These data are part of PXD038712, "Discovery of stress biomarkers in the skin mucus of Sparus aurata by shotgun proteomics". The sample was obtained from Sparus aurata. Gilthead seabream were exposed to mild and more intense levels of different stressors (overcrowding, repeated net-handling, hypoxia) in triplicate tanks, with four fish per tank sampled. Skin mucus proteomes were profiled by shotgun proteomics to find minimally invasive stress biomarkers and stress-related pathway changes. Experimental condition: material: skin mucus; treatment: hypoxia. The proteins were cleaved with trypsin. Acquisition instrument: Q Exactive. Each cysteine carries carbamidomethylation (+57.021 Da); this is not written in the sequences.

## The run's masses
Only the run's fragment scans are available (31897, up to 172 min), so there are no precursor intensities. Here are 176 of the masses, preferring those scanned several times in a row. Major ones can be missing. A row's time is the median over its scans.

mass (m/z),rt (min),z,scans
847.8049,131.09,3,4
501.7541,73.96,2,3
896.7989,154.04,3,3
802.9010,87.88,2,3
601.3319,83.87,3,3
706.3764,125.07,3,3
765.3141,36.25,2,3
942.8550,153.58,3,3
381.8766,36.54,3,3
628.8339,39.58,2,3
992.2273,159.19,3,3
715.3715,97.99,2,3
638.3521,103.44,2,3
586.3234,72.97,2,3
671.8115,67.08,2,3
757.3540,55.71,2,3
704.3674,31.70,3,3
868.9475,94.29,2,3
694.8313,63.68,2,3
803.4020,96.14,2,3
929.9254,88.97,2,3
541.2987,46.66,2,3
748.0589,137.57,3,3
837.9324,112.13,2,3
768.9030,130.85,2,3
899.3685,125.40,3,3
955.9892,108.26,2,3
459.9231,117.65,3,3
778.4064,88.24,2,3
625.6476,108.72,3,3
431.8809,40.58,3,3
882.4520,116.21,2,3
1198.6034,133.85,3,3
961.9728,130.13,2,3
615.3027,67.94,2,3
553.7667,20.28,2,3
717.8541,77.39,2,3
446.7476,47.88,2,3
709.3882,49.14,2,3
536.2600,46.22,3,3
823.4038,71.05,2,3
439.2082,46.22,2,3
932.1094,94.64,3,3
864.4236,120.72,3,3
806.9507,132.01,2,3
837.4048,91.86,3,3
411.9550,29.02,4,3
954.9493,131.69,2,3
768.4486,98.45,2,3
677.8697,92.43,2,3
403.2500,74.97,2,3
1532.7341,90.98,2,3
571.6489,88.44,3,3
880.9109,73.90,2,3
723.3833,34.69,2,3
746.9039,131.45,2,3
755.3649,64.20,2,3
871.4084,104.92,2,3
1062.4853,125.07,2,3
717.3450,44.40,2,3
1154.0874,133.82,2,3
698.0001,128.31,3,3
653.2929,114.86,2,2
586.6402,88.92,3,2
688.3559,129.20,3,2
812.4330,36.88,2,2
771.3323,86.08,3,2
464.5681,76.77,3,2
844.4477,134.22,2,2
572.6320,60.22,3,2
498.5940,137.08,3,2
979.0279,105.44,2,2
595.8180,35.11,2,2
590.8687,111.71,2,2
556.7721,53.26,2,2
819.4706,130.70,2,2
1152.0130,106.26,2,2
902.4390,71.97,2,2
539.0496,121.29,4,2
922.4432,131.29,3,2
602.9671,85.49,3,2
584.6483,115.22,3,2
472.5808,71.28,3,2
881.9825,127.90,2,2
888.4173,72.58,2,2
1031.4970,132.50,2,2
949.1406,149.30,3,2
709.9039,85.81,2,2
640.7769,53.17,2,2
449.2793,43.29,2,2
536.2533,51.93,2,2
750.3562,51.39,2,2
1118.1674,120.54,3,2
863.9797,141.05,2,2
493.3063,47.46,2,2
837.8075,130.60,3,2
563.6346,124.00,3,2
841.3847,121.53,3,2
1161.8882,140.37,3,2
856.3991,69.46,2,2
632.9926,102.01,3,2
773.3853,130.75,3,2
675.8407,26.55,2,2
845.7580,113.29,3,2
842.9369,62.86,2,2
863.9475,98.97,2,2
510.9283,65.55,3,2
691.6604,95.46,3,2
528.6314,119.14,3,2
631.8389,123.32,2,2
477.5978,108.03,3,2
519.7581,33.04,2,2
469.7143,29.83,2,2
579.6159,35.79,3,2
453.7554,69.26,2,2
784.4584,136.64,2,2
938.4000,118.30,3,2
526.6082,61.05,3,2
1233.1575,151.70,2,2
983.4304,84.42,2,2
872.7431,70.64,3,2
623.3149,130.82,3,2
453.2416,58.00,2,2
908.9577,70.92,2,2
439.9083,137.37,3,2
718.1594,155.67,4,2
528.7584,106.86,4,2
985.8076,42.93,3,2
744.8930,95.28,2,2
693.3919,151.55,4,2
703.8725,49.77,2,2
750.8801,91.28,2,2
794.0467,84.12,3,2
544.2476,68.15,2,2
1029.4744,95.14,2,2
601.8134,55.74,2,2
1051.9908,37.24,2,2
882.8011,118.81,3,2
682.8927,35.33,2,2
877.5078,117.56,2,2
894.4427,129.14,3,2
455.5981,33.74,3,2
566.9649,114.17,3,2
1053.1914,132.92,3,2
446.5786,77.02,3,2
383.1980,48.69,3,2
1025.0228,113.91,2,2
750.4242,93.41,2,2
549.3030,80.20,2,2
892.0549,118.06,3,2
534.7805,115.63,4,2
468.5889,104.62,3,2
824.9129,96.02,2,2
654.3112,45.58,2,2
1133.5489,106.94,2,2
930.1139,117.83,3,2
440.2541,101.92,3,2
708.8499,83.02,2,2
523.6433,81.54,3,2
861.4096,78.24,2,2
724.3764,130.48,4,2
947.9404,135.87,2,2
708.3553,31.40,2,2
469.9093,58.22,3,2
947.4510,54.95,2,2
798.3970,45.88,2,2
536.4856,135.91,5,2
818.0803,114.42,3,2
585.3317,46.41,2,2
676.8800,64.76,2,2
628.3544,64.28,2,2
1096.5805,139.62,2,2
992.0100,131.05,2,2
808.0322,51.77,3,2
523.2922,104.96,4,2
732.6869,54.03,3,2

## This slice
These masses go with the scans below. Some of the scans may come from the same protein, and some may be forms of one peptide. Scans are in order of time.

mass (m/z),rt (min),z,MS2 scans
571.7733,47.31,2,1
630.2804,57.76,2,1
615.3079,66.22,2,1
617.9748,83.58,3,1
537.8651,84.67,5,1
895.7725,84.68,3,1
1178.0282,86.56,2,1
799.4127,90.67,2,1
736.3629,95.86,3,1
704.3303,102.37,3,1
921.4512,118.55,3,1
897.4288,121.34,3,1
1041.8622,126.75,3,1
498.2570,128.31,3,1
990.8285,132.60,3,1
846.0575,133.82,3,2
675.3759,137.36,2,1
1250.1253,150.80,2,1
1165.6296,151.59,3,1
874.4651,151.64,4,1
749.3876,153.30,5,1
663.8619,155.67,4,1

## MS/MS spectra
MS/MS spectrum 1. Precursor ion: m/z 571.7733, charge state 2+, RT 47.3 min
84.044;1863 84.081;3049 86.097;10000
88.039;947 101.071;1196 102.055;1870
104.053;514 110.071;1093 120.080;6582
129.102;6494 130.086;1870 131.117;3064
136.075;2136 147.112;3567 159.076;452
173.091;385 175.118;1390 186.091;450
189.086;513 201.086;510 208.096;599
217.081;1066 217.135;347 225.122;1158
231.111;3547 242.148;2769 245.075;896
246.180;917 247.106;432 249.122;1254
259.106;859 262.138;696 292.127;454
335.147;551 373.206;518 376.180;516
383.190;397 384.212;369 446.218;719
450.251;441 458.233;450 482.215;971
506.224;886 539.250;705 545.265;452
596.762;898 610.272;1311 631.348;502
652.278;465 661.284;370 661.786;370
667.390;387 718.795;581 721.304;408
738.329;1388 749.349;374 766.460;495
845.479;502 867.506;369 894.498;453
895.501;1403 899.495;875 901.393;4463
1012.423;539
Possible sequences:
1. LQYQQFCR | 99%
Peak annotations:
* 175.118 = y1
* 335.147 = y2
* 482.215 = y3
* 610.272 = y4
* 738.329 = y5
* 901.393 = y6
* 242.148 = b2
* 721.304 = y5-NH3
* 1012.423 = y7-NH3
* 225.122 = b2-NH3
* 84.044 = Q-NH3 immonium
* 86.097 = L/I immonium
* 101.071 = Q immonium
* 120.080 = F immonium
* 136.075 = Y immonium

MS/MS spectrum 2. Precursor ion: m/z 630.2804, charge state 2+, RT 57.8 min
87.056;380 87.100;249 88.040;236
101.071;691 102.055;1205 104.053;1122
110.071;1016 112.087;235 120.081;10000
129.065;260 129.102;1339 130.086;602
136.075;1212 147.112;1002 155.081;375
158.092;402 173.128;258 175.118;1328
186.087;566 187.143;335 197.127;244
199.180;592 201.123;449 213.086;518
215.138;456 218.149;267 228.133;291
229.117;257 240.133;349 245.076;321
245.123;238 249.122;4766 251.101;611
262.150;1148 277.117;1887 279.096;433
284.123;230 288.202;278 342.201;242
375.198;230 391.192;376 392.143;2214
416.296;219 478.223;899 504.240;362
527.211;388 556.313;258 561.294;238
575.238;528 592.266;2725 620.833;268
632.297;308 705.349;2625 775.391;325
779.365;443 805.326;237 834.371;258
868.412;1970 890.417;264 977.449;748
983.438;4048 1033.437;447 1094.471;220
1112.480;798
Possible sequences:
1. FEDYLNSESR | 99%
Peak annotations:
* 175.118 = y1
* 262.150 = y2
* 391.192 = y3
* 478.223 = y4
* 592.266 = y5
* 705.349 = y6
* 868.412 = y7
* 983.438 = y8
* 1112.480 = y9
* 277.117 = b2
* 392.143 = b3
* 158.092 = y1-NH3
* 245.123 = y2-NH3
* 575.238 = y5-NH3
* 1094.471 = y9-H2O
* 249.122 = a2
* 228.133 = int(LN)
* 245.076 = int(ED)
* 251.101 = int(DY-CO)
* 279.096 = int(DY)
* 87.056 = N immonium
* 88.040 = D immonium
* 102.055 = E immonium
* 112.087 = R-NH3 immonium
* 120.081 = F immonium
* 136.075 = Y immonium

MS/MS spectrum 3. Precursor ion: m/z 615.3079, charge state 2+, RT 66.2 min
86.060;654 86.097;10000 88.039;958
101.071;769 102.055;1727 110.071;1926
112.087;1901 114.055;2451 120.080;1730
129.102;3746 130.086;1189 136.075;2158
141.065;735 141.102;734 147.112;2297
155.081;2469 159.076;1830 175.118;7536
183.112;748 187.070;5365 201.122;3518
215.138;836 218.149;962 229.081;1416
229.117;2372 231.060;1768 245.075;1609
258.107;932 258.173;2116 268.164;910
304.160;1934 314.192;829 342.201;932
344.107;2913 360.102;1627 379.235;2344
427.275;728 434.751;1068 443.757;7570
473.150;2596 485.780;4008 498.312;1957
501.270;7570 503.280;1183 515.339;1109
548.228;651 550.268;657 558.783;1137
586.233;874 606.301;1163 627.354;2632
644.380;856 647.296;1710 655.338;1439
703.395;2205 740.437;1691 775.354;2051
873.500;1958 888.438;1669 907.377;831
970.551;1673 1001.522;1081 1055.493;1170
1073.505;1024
Possible sequences:
1. [+42.0106]-ADDELEAIRR | 99%
Peak annotations:
* 175.118 = y1
* 515.339 = y4
* 644.380 = y5
* 379.235 = y6^2+
* 443.757 = y7^2+
* 501.270 = y8^2+
* 558.783 = y9^2+
* 114.055 = b1
* 229.081 = b2
* 344.107 = b3
* 473.150 = b4
* 586.233 = b5
* 1055.493 = b9
* 314.192 = y2-NH3
* 427.275 = y3-NH3
* 498.312 = y4-NH3
* 627.354 = y5-NH3
* 740.437 = y6-NH3
* 434.751 = y7-H2O^2+
* 550.268 = y9-NH3^2+
* 86.060 = a1
* 606.301 = p-H2O^2+
* 231.060 = int(DD)
* 245.075 = int(DE)
* 360.102 = int(DDE)
* 86.097 = L/I immonium
* 88.039 = D immonium
* 102.055 = E immonium
* 112.087 = R-NH3 immonium

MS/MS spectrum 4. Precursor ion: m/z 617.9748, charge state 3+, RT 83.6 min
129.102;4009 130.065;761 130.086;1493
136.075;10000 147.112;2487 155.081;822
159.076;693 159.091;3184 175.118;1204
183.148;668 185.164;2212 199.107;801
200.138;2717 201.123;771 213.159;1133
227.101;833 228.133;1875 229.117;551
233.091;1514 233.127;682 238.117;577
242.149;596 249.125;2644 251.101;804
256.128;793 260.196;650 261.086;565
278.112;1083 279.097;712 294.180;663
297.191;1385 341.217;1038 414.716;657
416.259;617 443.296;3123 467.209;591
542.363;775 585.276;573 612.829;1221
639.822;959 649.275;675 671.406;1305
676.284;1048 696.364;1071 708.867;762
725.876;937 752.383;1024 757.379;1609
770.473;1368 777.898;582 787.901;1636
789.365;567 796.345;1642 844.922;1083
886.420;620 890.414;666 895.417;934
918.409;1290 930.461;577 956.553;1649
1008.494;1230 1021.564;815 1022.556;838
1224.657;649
Possible sequences:
1. YNASSQRVDELEEALK | 90%
Peak annotations:
* 147.112 = y1
* 260.196 = y2
* 708.867 = y12^2+
* 752.383 = y13^2+
* 787.901 = y14^2+
* 844.922 = y15^2+
* 278.112 = b2
* 129.102 = y1-H2O
* 130.086 = y1-NH3
* 261.086 = b2-NH3
* 789.365 = b7-H2O
* 136.075 = Y immonium
Likely interfering peptide: GPTFPEPLKEPEDLQR, charge 3, m/z 618.32; its peaks: b2 155.081, y1 175.118, b3 256.128, y3 416.259, y6 757.379, y7 886.420, y10 1224.657

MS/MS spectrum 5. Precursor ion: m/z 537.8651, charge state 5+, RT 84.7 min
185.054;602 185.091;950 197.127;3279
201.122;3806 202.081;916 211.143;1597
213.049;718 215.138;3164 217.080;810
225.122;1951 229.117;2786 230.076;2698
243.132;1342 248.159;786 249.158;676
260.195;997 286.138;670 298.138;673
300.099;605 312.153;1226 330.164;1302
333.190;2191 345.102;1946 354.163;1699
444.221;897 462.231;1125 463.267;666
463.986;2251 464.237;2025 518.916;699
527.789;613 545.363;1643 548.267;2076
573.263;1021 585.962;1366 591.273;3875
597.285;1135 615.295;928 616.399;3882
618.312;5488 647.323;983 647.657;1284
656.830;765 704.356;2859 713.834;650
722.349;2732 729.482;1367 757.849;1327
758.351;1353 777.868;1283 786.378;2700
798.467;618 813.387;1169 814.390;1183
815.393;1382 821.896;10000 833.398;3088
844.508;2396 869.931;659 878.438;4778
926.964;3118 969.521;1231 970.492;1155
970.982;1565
Possible sequences:
1. LDTVEGMSPLAQMEEERREHVTK | 99%
Peak annotations:
* 248.159 = y2
* 463.267 = y7^2+
* 527.789 = y8^2+
* 656.830 = y10^2+
* 722.349 = y11^2+
* 786.378 = y12^2+
* 821.896 = y13^2+
* 548.267 = y13^3+
* 878.438 = y14^2+
* 585.962 = y14^3+
* 926.964 = y15^2+
* 618.312 = y15^3+
* 647.323 = y16^3+
* 229.117 = b2
* 330.164 = b3
* 615.295 = b6
* 813.387 = b21^3+
* 713.834 = y11-NH3^2+
* 777.868 = y12-NH3^2+
* 869.931 = y14-NH3^2+
* 312.153 = b3-H2O
* 597.285 = b6-H2O
* 201.122 = a2
* 185.091 = int(SP)
* 211.143 = int(PL)
* 217.080 = int(DT)
* 286.138 = int(VEG)
* 444.221 = int(LAQM)
* 647.657 = y16^3+ isotope

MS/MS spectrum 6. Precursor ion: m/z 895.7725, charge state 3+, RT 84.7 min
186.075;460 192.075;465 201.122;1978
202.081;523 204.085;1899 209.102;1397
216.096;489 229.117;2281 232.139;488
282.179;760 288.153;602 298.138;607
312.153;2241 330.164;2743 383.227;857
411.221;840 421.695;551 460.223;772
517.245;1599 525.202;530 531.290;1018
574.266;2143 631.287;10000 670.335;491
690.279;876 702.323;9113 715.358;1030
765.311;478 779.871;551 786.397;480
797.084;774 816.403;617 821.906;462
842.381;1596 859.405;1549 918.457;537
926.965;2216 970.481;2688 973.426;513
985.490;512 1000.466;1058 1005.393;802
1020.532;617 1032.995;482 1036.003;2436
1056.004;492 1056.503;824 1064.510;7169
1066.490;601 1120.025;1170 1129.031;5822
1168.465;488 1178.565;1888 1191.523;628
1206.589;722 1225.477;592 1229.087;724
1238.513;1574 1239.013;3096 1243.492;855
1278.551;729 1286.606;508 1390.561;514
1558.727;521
The same neutral mass as scan 5, at another charge and at about the same time. Recurring here: that scan's b2, b3 and y15^2+.
Possible sequences:
1. LDTVEGMSPLAQMEEERREHVTK | 90%
Peak annotations:
* 926.965 = y15^2+
* 970.481 = y16^2+
* 1036.003 = y17^2+
* 1064.510 = y18^2+
* 1129.031 = y19^2+
* 1178.565 = y20^2+
* 1229.087 = y21^2+
* 1286.606 = y22^2+
* 229.117 = b2
* 330.164 = b3
* 918.457 = y15-NH3^2+
* 1056.004 = y18-NH3^2+
* 1120.025 = y19-H2O^2+
* 312.153 = b3-H2O
* 411.221 = b4-H2O
* 201.122 = a2
* 282.179 = int(PLA)
* 1056.503 = y18-NH3^2+ isotope

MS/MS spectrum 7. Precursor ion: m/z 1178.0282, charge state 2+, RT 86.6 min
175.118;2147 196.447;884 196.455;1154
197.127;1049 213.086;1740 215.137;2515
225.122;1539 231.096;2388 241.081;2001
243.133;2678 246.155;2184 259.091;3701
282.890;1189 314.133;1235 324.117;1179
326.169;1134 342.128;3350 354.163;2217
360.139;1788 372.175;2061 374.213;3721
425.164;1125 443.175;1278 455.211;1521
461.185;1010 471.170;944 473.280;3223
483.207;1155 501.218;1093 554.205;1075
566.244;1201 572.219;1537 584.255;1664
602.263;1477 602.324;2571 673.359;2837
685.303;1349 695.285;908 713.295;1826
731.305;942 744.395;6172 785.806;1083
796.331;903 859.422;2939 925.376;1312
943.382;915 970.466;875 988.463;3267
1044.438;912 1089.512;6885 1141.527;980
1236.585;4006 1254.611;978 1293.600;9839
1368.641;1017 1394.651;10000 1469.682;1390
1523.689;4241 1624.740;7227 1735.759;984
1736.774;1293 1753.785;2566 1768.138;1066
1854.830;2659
Possible sequences:
1. ELEETETETGFTEDAAEVQAR | 99%
Peak annotations:
* 175.118 = y1
* 246.155 = y2
* 374.213 = y3
* 473.280 = y4
* 602.324 = y5
* 673.359 = y6
* 744.395 = y7
* 859.422 = y8
* 988.463 = y9
* 1089.512 = y10
* 1236.585 = y11
* 1293.600 = y12
* 1394.651 = y13
* 1523.689 = y14
* 1624.740 = y15
* 1753.785 = y16
* 1854.830 = y17
* 243.133 = b2
* 372.175 = b3
* 501.218 = b4
* 602.263 = b5
* 731.305 = b6
* 1735.759 = y16-H2O
* 225.122 = b2-H2O
* 354.163 = b3-H2O
* 483.207 = b4-H2O
* 584.255 = b5-H2O
* 713.295 = b6-H2O
* 943.382 = b8-H2O
* 1044.438 = b9-H2O
* 215.137 = a2
* 213.086 = int(ET-H2O)
* 231.096 = int(ET)
* 241.081 = int(EE-H2O)
* 259.091 = int(EE)
* 342.128 = int(EET-H2O)
* 360.139 = int(EET)
* 461.185 = int(ETET)
* 1736.774 = y16-H2O isotope

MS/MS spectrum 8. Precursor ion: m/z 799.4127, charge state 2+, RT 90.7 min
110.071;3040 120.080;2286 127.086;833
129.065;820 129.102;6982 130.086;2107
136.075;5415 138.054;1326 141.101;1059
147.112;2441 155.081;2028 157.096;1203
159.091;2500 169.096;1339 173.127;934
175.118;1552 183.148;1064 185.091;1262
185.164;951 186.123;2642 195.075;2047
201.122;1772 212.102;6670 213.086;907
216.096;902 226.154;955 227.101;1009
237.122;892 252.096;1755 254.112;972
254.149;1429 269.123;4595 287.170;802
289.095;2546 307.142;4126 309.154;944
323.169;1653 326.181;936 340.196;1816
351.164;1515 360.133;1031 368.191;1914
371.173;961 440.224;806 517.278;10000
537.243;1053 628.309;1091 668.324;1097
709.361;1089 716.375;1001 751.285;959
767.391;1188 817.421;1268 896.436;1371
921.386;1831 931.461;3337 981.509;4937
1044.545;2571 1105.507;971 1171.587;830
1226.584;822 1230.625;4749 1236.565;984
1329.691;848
Possible sequences:
1. NPGVWLNTAQPLCK | 99%
Peak annotations:
* 147.112 = y1
* 307.142 = y2
* 517.278 = y4
* 716.375 = y6
* 817.421 = y7
* 931.461 = y8
* 1044.545 = y9
* 1230.625 = y10
* 1329.691 = y11
* 212.102 = b2
* 269.123 = b3
* 368.191 = b4
* 129.102 = y1-H2O
* 130.086 = y1-NH3
* 628.309 = y5-NH3
* 195.075 = b2-NH3
* 252.096 = b3-NH3
* 351.164 = b4-NH3
* 537.243 = b5-NH3
* 340.196 = a4
* 127.086 = int(PG-CO)
* 155.081 = int(PG)
* 157.096 = int(GV)
* 216.096 = int(NT)
* 254.149 = int(PGV)
* 371.173 = int(PLC)
* 440.224 = int(PGVW)
* 159.091 = W immonium

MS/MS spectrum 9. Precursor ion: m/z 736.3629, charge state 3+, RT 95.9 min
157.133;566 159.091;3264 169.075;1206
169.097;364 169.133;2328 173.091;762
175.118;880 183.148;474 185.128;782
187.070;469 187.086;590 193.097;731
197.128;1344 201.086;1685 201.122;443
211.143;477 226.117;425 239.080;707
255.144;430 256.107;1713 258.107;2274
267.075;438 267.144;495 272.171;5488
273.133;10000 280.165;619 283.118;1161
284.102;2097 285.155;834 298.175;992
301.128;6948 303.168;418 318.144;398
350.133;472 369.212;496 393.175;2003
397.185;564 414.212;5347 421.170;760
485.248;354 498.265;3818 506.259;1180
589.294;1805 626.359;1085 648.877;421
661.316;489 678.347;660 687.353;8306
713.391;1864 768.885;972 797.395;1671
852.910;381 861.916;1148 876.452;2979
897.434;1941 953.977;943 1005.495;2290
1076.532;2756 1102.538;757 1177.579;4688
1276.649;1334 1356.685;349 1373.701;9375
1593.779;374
Possible sequences:
1. NWLAEGYPVTAEYSKPEPR | 99%
Peak annotations:
* 175.118 = y1
* 272.171 = y2
* 498.265 = y4
* 626.359 = y5
* 713.391 = y6
* 876.452 = y7
* 1005.495 = y8
* 1076.532 = y9
* 1177.579 = y10
* 589.294 = y10^2+
* 1276.649 = y11
* 1373.701 = y12
* 687.353 = y12^2+
* 768.885 = y13^2+
* 1593.779 = y14
* 797.395 = y14^2+
* 861.916 = y15^2+
* 897.434 = y16^2+
* 953.977 = y17^2+
* 301.128 = b2
* 414.212 = b3
* 485.248 = b4
* 255.144 = y2-NH3
* 1356.685 = y12-NH3
* 678.347 = y12-H2O^2+
* 852.910 = y15-H2O^2+
* 283.118 = b2-H2O
* 284.102 = b2-NH3
* 397.185 = b3-NH3
* 273.133 = a2
* 157.133 = int(LA-CO)
* 169.133 = int(PV-CO)
* 173.091 = int(TA)
* 185.128 = int(LA)
* 187.070 = int(EG)
* 197.128 = int(PV)
* 201.086 = int(AE)
* 201.122 = int(VT)
* 258.107 = int(AEG)
* 280.165 = int(PVT-H2O)
* 298.175 = int(PVT)
* 318.144 = int(GYP)
* 350.133 = int(EGY)
* 369.212 = int(PVTA)
* 421.170 = int(AEGY)
* 661.316 = int(PVTAEY)
* 159.091 = W immonium

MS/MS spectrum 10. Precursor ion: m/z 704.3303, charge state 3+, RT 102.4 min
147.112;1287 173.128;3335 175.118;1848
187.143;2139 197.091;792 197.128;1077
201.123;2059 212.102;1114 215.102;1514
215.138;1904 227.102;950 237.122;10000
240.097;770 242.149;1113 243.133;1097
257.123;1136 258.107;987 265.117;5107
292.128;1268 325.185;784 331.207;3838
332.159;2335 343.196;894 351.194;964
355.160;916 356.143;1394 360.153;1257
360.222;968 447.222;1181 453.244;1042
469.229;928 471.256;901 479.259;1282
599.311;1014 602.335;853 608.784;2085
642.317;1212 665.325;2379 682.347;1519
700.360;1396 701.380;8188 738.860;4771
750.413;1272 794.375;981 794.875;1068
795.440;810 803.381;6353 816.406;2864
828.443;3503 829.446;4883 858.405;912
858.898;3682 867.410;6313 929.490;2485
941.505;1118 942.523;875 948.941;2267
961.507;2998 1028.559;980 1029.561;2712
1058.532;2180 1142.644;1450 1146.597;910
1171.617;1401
Possible sequences:
1. [+42.0106]-ATYQEFIQQNEDRDGVR | 99%
Peak annotations:
* 175.118 = y1
* 331.207 = y3
* 602.335 = y5
* 608.784 = y10^2+
* 665.325 = y11^2+
* 738.860 = y12^2+
* 803.381 = y13^2+
* 867.410 = y14^2+
* 948.941 = y15^2+
* 215.102 = b2
* 794.375 = y13-H2O^2+
* 794.875 = y13-NH3^2+
* 858.405 = y14-H2O^2+
* 858.898 = y14-NH3^2+
* 197.091 = b2-H2O
* 360.153 = b3-H2O
Likely interfering peptide: TLQQQTIQIEIDPEQTVK, charge 3, m/z 704.71; its peaks: y1 147.112, b2 215.138, b3 343.196, b4 471.256, b5 599.311, b6 700.360, y6 701.380, y7 816.406, y8 929.490, b8 941.505, y9 1058.532, y10 1171.617

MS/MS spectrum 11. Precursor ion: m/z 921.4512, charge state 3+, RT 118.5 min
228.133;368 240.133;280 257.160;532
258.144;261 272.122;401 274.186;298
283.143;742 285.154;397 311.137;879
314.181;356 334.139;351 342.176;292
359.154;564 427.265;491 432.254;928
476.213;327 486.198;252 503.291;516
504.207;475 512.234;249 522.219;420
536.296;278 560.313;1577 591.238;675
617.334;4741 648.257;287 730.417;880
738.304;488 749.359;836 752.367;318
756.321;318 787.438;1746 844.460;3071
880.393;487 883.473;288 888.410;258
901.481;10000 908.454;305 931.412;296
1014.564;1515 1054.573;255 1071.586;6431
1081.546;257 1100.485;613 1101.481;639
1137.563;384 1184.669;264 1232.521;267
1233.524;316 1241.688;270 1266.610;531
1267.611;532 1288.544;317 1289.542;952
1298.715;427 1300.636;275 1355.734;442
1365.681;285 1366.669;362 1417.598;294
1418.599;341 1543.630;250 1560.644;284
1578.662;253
Possible sequences:
1. TSTSYSFRSSSGGTGGGIGLGGGLGGAGTVR as its M+1 isotope | 90%
Peak annotations:
* 274.186 = y2
* 432.254 = y4
* 503.291 = y5
* 560.313 = y6
* 617.334 = y7
* 730.417 = y8
* 787.438 = y9
* 844.460 = y10
* 901.481 = y11
* 1014.564 = y12
* 1071.586 = y13
* 536.296 = y13^2+
* 1184.669 = y14
* 1241.688 = y15
* 1298.715 = y16
* 1355.734 = y17
* 257.160 = y2-NH3
* 883.473 = y11-H2O
* 272.122 = b3-H2O
* 359.154 = b4-H2O
* 522.219 = b5-H2O
* 756.321 = b7-H2O
* 1288.544 = b13-NH3
* 1560.644 = b17-NH3
* 228.133 = int(GGI)
* 240.133 = int(GTV-H2O)
* 258.144 = int(GTV)
* 285.154 = int(GGGI)
* 1289.542 = b13-NH3 isotope

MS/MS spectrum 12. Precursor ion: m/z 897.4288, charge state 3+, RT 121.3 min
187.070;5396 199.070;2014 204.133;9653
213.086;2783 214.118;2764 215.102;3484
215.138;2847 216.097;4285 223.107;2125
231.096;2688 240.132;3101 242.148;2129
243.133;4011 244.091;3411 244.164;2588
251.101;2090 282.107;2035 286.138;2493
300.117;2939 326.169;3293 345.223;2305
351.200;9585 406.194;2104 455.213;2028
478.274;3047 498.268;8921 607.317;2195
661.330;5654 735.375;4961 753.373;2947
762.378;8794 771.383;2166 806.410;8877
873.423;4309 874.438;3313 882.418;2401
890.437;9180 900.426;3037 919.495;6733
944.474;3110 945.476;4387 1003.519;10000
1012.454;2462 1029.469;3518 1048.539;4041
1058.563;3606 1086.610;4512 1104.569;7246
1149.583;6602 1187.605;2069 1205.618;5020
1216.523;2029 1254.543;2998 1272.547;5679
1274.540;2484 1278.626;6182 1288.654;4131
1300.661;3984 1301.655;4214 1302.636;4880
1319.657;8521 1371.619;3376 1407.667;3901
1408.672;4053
Possible sequences:
1. ESTEKPVEEGEGVNTTLQTYFFGK | 99%
Peak annotations:
* 204.133 = y2
* 351.200 = y3
* 498.268 = y4
* 661.330 = y5
* 762.378 = y6
* 890.437 = y7
* 1003.519 = y8
* 1104.569 = y9
* 1205.618 = y10
* 1319.657 = y11
* 771.383 = b7
* 900.426 = b8
* 1029.469 = b9
* 1272.547 = b12
* 1371.619 = b13
* 1187.605 = y10-H2O
* 1301.655 = y11-H2O
* 1302.636 = y11-NH3
* 199.070 = b2-H2O
* 300.117 = b3-H2O
* 753.373 = b7-H2O
* 882.418 = b8-H2O
* 1254.543 = b12-H2O
* 187.070 = int(EG)
* 213.086 = int(TE-H2O)
* 214.118 = int(VN)
* 215.138 = int(TL)
* 216.097 = int(NT)
* 231.096 = int(TE)
* 242.148 = int(LQ)
* 244.091 = int(GEG)
* 286.138 = int(EGV)
* 326.169 = int(PVE)
* 455.213 = int(PVEE)

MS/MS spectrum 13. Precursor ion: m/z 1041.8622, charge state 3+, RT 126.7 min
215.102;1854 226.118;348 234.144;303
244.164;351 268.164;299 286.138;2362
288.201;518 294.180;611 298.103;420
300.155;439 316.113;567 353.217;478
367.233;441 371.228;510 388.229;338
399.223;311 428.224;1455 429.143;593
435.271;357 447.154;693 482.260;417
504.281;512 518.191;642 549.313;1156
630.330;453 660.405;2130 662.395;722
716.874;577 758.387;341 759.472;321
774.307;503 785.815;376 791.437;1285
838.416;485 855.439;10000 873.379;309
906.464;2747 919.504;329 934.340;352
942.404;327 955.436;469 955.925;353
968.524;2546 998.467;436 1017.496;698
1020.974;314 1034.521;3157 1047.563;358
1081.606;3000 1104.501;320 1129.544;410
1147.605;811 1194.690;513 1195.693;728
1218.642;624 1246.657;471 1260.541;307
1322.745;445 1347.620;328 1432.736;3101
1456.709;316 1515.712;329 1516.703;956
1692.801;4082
Possible sequences: unidentified

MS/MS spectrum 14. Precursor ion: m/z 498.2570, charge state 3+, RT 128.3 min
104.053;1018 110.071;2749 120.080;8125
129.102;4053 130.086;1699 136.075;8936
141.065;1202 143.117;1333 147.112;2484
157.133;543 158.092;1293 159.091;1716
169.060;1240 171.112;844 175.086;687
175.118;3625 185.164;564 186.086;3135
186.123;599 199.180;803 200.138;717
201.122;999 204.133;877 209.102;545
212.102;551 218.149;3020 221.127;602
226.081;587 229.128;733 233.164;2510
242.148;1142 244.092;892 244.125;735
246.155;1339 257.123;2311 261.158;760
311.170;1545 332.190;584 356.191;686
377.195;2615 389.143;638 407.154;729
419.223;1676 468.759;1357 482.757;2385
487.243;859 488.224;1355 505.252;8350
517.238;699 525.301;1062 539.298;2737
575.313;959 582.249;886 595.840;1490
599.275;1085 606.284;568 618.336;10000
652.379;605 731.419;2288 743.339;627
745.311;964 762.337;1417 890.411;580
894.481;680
Possible sequences:
1. ANAVENYLIQMAR | 99%
Peak annotations:
* 175.118 = y1
* 246.155 = y2
* 377.195 = y3
* 505.252 = y4
* 618.336 = y5
* 731.419 = y6
* 894.481 = y7
* 186.086 = b2
* 257.123 = b3
* 356.191 = b4
* 599.275 = b6
* 762.337 = b7
* 487.243 = y4-H2O
* 488.224 = y4-NH3
* 169.060 = b2-NH3
* 582.249 = b6-NH3
* 745.311 = b7-NH3
* 158.092 = a2
* 229.128 = a3
* 143.117 = int(AV-CO)
* 171.112 = int(AV)
* 226.081 = int(EN-H2O)
* 242.148 = int(IQ)
* 244.092 = int(EN)
* 389.143 = int(ENY-H2O)
* 407.154 = int(ENY)
* 104.053 = M immonium
* 136.075 = Y immonium

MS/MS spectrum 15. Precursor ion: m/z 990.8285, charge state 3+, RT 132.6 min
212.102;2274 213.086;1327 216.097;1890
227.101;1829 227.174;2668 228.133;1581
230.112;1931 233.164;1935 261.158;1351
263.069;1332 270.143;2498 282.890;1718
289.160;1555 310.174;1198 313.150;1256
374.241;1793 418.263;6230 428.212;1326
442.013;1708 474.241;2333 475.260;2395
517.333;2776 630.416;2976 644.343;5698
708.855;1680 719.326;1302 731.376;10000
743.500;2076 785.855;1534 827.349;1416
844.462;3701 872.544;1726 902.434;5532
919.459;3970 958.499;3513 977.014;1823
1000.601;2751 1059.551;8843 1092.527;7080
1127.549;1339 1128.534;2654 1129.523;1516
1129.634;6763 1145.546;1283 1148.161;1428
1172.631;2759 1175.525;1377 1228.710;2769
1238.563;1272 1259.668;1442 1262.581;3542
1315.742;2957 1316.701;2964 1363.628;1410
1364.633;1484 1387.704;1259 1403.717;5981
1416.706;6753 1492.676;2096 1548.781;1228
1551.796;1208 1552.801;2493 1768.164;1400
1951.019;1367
Possible sequences:
1. QTAPIHAEAPEFTDM[+15.9949]SVEQEILVTGIK | 90%
Peak annotations:
* 418.263 = y4
* 517.333 = y5
* 630.416 = y6
* 743.500 = y7
* 872.544 = y8
* 1000.601 = y9
* 1129.634 = y10
* 1228.710 = y11
* 1315.742 = y12
* 230.112 = b2
* 919.459 = b9
* 1145.546 = b11
* 212.102 = b2-H2O
* 213.086 = b2-NH3
* 902.434 = b9-NH3
* 1127.549 = b11-H2O
* 1128.534 = b11-NH3
* 270.143 = int(TAP)

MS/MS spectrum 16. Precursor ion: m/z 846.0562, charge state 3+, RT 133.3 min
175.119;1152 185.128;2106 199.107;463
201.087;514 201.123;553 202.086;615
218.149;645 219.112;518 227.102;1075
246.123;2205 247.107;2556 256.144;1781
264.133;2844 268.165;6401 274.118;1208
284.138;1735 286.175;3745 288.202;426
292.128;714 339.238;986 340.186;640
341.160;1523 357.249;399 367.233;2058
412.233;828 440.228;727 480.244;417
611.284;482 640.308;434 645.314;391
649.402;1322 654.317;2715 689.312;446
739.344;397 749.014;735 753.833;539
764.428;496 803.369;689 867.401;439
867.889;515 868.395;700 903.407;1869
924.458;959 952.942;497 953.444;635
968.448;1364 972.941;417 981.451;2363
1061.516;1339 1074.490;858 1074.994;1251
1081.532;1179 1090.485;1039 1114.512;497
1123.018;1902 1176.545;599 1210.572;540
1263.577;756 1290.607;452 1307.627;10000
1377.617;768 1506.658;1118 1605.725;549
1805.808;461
Possible sequences:
1. QYPWGVAEVENSDHCDFTILR | 99%
Peak annotations:
* 175.119 = y1
* 288.202 = y2
* 649.402 = y5
* 764.428 = y6
* 924.458 = y7
* 1061.516 = y8
* 1176.545 = y9
* 1263.577 = y10
* 1377.617 = y11
* 689.312 = y11^2+
* 1506.658 = y12
* 753.833 = y12^2+
* 1605.725 = y13
* 803.369 = y13^2+
* 867.889 = y14^2+
* 1805.808 = y15
* 903.407 = y15^2+
* 952.942 = y16^2+
* 981.451 = y17^2+
* 1074.490 = y18^2+
* 1123.018 = y19^2+
* 749.014 = y19^3+
* 292.128 = b2
* 972.941 = y17-NH3^2+
* 1114.512 = y19-NH3^2+
* 274.118 = b2-H2O
* 264.133 = a2
* 341.160 = int(PWG)
* 440.228 = int(PWGV)
* 640.308 = int(PWGVAE)
* 868.395 = y14^2+ isotope
* 953.444 = y16^2+ isotope
* 1074.994 = y18^2+ isotope

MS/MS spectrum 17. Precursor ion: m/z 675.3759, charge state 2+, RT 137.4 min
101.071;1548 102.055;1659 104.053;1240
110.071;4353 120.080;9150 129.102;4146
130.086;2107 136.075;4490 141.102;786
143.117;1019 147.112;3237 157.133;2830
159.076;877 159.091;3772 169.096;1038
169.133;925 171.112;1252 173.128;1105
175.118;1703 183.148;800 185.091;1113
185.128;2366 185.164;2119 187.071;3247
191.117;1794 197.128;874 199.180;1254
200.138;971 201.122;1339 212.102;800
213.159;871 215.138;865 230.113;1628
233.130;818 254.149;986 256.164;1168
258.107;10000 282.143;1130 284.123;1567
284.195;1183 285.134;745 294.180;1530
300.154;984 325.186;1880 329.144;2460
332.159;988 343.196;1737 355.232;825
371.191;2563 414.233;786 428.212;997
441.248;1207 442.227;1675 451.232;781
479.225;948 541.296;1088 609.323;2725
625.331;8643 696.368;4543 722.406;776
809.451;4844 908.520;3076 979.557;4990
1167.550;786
Possible sequences:
1. ADAIAVIAPSFFK | 99%
Peak annotations:
* 147.112 = y1
* 294.180 = y2
* 441.248 = y3
* 625.331 = y5
* 696.368 = y6
* 809.451 = y7
* 908.520 = y8
* 979.557 = y9
* 187.071 = b2
* 258.107 = b3
* 371.191 = b4
* 442.227 = b5
* 541.296 = b6
* 129.102 = y1-H2O
* 130.086 = y1-NH3
* 159.076 = a2
* 230.113 = a3
* 343.196 = a4
* 414.233 = a5
* 141.102 = int(AP-CO)
* 143.117 = int(AV-CO)
* 157.133 = int(AI-CO)
* 169.096 = int(AP)
* 171.112 = int(AV)
* 185.091 = int(PS)
* 185.128 = int(AI)
* 185.164 = int(VI-CO)
* 213.159 = int(VI)
* 256.164 = int(AIA)
* 284.195 = int(IAV)
* 300.154 = int(DAI)
* 332.159 = int(PSF)
* 355.232 = int(AIAV)
* 479.225 = int(PSFF)
* 120.080 = F immonium

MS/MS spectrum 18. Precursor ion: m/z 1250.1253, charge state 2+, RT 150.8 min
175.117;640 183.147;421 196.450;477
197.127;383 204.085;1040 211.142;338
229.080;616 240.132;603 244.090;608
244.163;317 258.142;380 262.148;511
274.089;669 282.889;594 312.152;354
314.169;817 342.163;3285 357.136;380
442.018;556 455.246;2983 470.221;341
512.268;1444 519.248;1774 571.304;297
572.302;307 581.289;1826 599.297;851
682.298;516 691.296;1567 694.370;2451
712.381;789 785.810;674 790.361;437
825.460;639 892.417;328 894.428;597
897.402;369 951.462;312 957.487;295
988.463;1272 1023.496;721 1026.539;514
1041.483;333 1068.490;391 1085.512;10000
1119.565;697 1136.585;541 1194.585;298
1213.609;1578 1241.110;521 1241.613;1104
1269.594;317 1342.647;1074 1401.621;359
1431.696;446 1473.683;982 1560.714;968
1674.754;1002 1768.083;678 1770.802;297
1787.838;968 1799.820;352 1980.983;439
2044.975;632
Possible sequences:
1. [+42.0106]-ADLLGSILNSMEKPPTVGDQESR | 99%
Peak annotations:
* 175.117 = y1
* 262.148 = y2
* 519.248 = y4
* 691.296 = y6
* 790.361 = y7
* 988.463 = y9
* 1085.512 = y10
* 1213.609 = y11
* 1342.647 = y12
* 1473.683 = y13
* 1560.714 = y14
* 1674.754 = y15
* 1787.838 = y16
* 894.428 = y16^2+
* 2044.975 = y19
* 229.080 = b2
* 342.163 = b3
* 455.246 = b4
* 512.268 = b5
* 599.297 = b6
* 712.381 = b7
* 825.460 = b8
* 1026.539 = b10
* 1980.983 = b19
* 1068.490 = y10-NH3
* 1770.802 = y16-NH3
* 581.289 = b6-H2O
* 694.370 = b7-H2O
* 1269.594 = b12-NH3
* 314.169 = a3
* 571.304 = a6
* 1241.110 = p-H2O^2+
* 1241.613 = p-NH3^2+
* 240.132 = int(EK-H2O)
* 244.090 = int(DQ)
* 258.142 = int(EK)
* 470.221 = int(PTVGD)

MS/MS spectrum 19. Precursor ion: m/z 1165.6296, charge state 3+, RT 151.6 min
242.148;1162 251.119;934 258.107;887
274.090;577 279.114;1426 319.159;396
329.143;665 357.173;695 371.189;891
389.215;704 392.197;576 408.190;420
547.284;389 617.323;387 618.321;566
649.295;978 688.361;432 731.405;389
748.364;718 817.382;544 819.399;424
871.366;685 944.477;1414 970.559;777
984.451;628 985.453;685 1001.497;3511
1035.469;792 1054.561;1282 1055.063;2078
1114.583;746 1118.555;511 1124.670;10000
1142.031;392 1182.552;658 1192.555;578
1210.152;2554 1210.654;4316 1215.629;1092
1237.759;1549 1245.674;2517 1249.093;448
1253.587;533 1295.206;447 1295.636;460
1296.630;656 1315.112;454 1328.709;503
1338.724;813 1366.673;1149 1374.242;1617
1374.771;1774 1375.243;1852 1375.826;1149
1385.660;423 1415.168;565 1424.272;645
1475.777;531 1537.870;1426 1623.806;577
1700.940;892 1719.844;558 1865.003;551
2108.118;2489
Possible sequences:
1. MFLQEVASVAPTLPFYYYHIPAVTGVNVLVR | 90%
Peak annotations:
* 1124.670 = y11
* 1237.759 = y12
* 1537.870 = y14
* 1700.940 = y15
* 2108.118 = y18
* 1054.561 = y18^2+
* 1210.152 = y21^2+
* 1245.674 = y22^2+
* 1295.206 = y23^2+
* 1338.724 = y24^2+
* 1374.242 = y25^2+
* 279.114 = b2
* 392.197 = b3
* 649.295 = b5
* 748.364 = b6
* 819.399 = b7
* 251.119 = a2
* 242.148 = int(LQ)
* 258.107 = int(QE)
* 357.173 = int(QEV)
* 371.189 = int(LQE)
* 389.215 = int(FLQ)
* 408.190 = int(PFY)
* 871.366 = int(PFYYYH)
* 1055.063 = y18^2+ isotope
* 1210.654 = y21^2+ isotope

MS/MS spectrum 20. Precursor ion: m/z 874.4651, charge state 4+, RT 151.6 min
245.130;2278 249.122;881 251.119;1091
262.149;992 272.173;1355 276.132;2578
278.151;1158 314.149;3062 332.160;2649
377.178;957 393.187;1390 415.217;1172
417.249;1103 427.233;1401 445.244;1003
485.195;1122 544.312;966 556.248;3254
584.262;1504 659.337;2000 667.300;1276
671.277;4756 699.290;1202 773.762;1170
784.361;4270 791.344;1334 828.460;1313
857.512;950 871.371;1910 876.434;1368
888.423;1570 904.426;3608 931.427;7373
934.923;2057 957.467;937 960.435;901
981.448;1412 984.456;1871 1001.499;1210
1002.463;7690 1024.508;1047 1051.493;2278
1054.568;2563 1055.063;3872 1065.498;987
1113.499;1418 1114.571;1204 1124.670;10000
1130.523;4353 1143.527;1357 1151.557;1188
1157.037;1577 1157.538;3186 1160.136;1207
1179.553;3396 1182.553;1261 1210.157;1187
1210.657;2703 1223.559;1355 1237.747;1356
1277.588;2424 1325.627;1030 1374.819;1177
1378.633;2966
Same neutral mass as scan 19, at another charge and at about the same time. The peaks in common include scan 19's y11, y12, y18^2+ and y21^2+.
Possible sequences:
1. MFLQEVASVAPTLPFYYYHIPAVTGVNVLVR | 60%
2. something else | 40%
Peak annotations:
* 857.512 = y8
* 1124.670 = y11
* 1237.747 = y12
* 1374.819 = y13
* 1054.568 = y18^2+
* 1210.157 = y21^2+
* 888.423 = b8-H2O
* 251.119 = a2
* 1055.063 = y18^2+ isotope
* 1210.657 = y21^2+ isotope
Likely interfering peptide: FRCPETLFQPSFIGMESAGIHETTYNSIMK, charge 4, m/z 873.67; its peaks: y2 278.151, b6 791.344, b7 904.426, y8 957.467, b8 1051.493, b9 1179.553, y10 1223.559

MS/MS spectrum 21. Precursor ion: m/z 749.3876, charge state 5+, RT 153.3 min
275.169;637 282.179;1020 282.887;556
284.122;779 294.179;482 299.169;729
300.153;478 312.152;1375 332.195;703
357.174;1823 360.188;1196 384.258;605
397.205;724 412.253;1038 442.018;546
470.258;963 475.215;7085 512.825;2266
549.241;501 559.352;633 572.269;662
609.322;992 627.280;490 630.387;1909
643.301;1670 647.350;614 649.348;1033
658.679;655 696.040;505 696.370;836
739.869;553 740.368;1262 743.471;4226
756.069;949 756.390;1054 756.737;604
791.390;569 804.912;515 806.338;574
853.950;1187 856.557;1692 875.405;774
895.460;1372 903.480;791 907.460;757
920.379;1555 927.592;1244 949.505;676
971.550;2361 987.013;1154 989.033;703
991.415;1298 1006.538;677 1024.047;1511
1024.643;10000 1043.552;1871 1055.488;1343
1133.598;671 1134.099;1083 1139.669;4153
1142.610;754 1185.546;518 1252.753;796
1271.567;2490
Possible sequences:
1. STVHLGKPEPLDLHLGMFLPTLLNQANQEQMDR | 90%
Peak annotations:
* 549.241 = y4
* 806.338 = y6
* 920.379 = y7
* 991.415 = y8
* 949.505 = b9
* 609.322 = b17^3+
* 987.013 = b18^2+
* 1043.552 = b19^2+
* 696.040 = b19^3+
* 1142.610 = b21^2+
* 1133.598 = b21-H2O^2+
* 1134.099 = b21-NH3^2+
* 696.370 = b19^3+ isotope

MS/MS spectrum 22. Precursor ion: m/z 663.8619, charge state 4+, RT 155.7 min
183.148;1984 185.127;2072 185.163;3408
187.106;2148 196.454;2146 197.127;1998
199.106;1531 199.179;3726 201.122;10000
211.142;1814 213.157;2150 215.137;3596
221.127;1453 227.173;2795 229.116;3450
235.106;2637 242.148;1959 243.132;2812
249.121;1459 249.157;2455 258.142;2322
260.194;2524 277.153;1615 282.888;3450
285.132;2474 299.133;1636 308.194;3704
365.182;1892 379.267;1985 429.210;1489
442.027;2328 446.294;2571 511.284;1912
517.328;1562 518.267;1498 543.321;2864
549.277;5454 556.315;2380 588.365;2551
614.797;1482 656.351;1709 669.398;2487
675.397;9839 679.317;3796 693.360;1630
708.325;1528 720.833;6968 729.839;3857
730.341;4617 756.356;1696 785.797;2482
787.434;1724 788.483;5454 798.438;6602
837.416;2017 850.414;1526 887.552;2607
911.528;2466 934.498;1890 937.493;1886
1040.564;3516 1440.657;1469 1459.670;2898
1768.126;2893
Possible sequences:
1. FHLSFHSIQMETPPLVISAASVLK | 99%
Peak annotations:
* 260.194 = y2
* 446.294 = y4
* 517.328 = y5
* 588.365 = y6
* 675.397 = y7
* 788.483 = y8
* 887.552 = y9
* 285.132 = b2
* 243.132 = b4^2+
* 549.277 = b9^2+
* 614.797 = b10^2+
* 679.317 = b11^2+
* 729.839 = b12^2+
* 215.137 = y4-NH3^2+
* 1440.657 = b12-H2O
* 720.833 = b12-H2O^2+
* 258.142 = int(ASV)
* 308.194 = int(PPL)
* 730.341 = b12^2+ isotope

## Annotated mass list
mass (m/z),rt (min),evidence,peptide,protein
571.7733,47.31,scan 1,LQYQQFCR,MICU2
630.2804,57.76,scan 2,FEDYLNSESR,SEPTIN7
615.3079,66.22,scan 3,[+42.0106]-ADDELEAIRR,PDCD5
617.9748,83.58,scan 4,YNASSQRVDELEEALK,HOOK3
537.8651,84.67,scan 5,LDTVEGMSPLAQMEEERREHVTK,SEPTIN7
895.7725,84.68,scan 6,LDTVEGMSPLAQMEEERREHVTK,SEPTIN7
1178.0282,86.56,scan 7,ELEETETETGFTEDAAEVQAR,CDC5L
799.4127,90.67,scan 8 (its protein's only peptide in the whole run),NPGVWLNTAQPLCK,MBD3 (rests on one peptide)
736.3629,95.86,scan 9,NWLAEGYPVTAEYSKPEPR,TST
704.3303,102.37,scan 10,[+42.0106]-ATYQEFIQQNEDRDGVR,SEC23B
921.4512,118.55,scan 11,TSTSYSFRSSSGGTGGGIGLGGGLGGAGTVR as its M+1 isotope,krt94 (or a close relative)
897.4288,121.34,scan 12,ESTEKPVEEGEGVNTTLQTYFFGK,MICU2
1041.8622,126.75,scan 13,unknown,-
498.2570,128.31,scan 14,ANAVENYLIQMAR,PDCD5
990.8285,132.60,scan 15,QTAPIHAEAPEFTDM[+15.9949]SVEQEILVTGIK,ATP5F1B
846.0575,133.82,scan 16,QYPWGVAEVENSDHCDFTILR,SEPTIN7
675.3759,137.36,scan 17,ADAIAVIAPSFFK,npl
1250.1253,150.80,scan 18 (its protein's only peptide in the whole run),[+42.0106]-ADLLGSILNSMEKPPTVGDQESR,SPAG7 (rests on one peptide)
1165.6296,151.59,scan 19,MFLQEVASVAPTLPFYYYHIPAVTGVNVLVR,npl
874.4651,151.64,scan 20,MFLQEVASVAPTLPFYYYHIPAVTGVNVLVR (uncertain),"npl, if the peptide is right"
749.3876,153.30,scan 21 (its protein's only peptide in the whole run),STVHLGKPEPLDLHLGMFLPTLLNQANQEQMDR,ACOX1 (rests on one peptide)
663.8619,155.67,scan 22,FHLSFHSIQMETPPLVISAASVLK,psmb12

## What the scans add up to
- Scans 1 and 12: 2 peptides of Mitochondrial calcium uptake 2 (MICU2, A0A671WPM2). These scans cover residues 204-227 and 233-240 of its 419 residues.
- Scans 2, 5, 6 and 16: 3 peptides of Septin (SEPTIN7, A0A671WQN1). These scans cover residues 123-132, 251-271 and 320-342 of its 431 residues.
- Scans 3 and 14: 2 peptides of Programmed cell death protein 5 (PDCD5, A0A671UWB4). These scans cover residues 2-11 and 68-80 of its 126 residues.
- Scans 17 and 19: 2 peptides of N-acetylneuraminate lyase (npl, A0A671X4G8). These scans cover residues 109-121 and 130-160 of its 310 residues. Scan 20 may belong here too.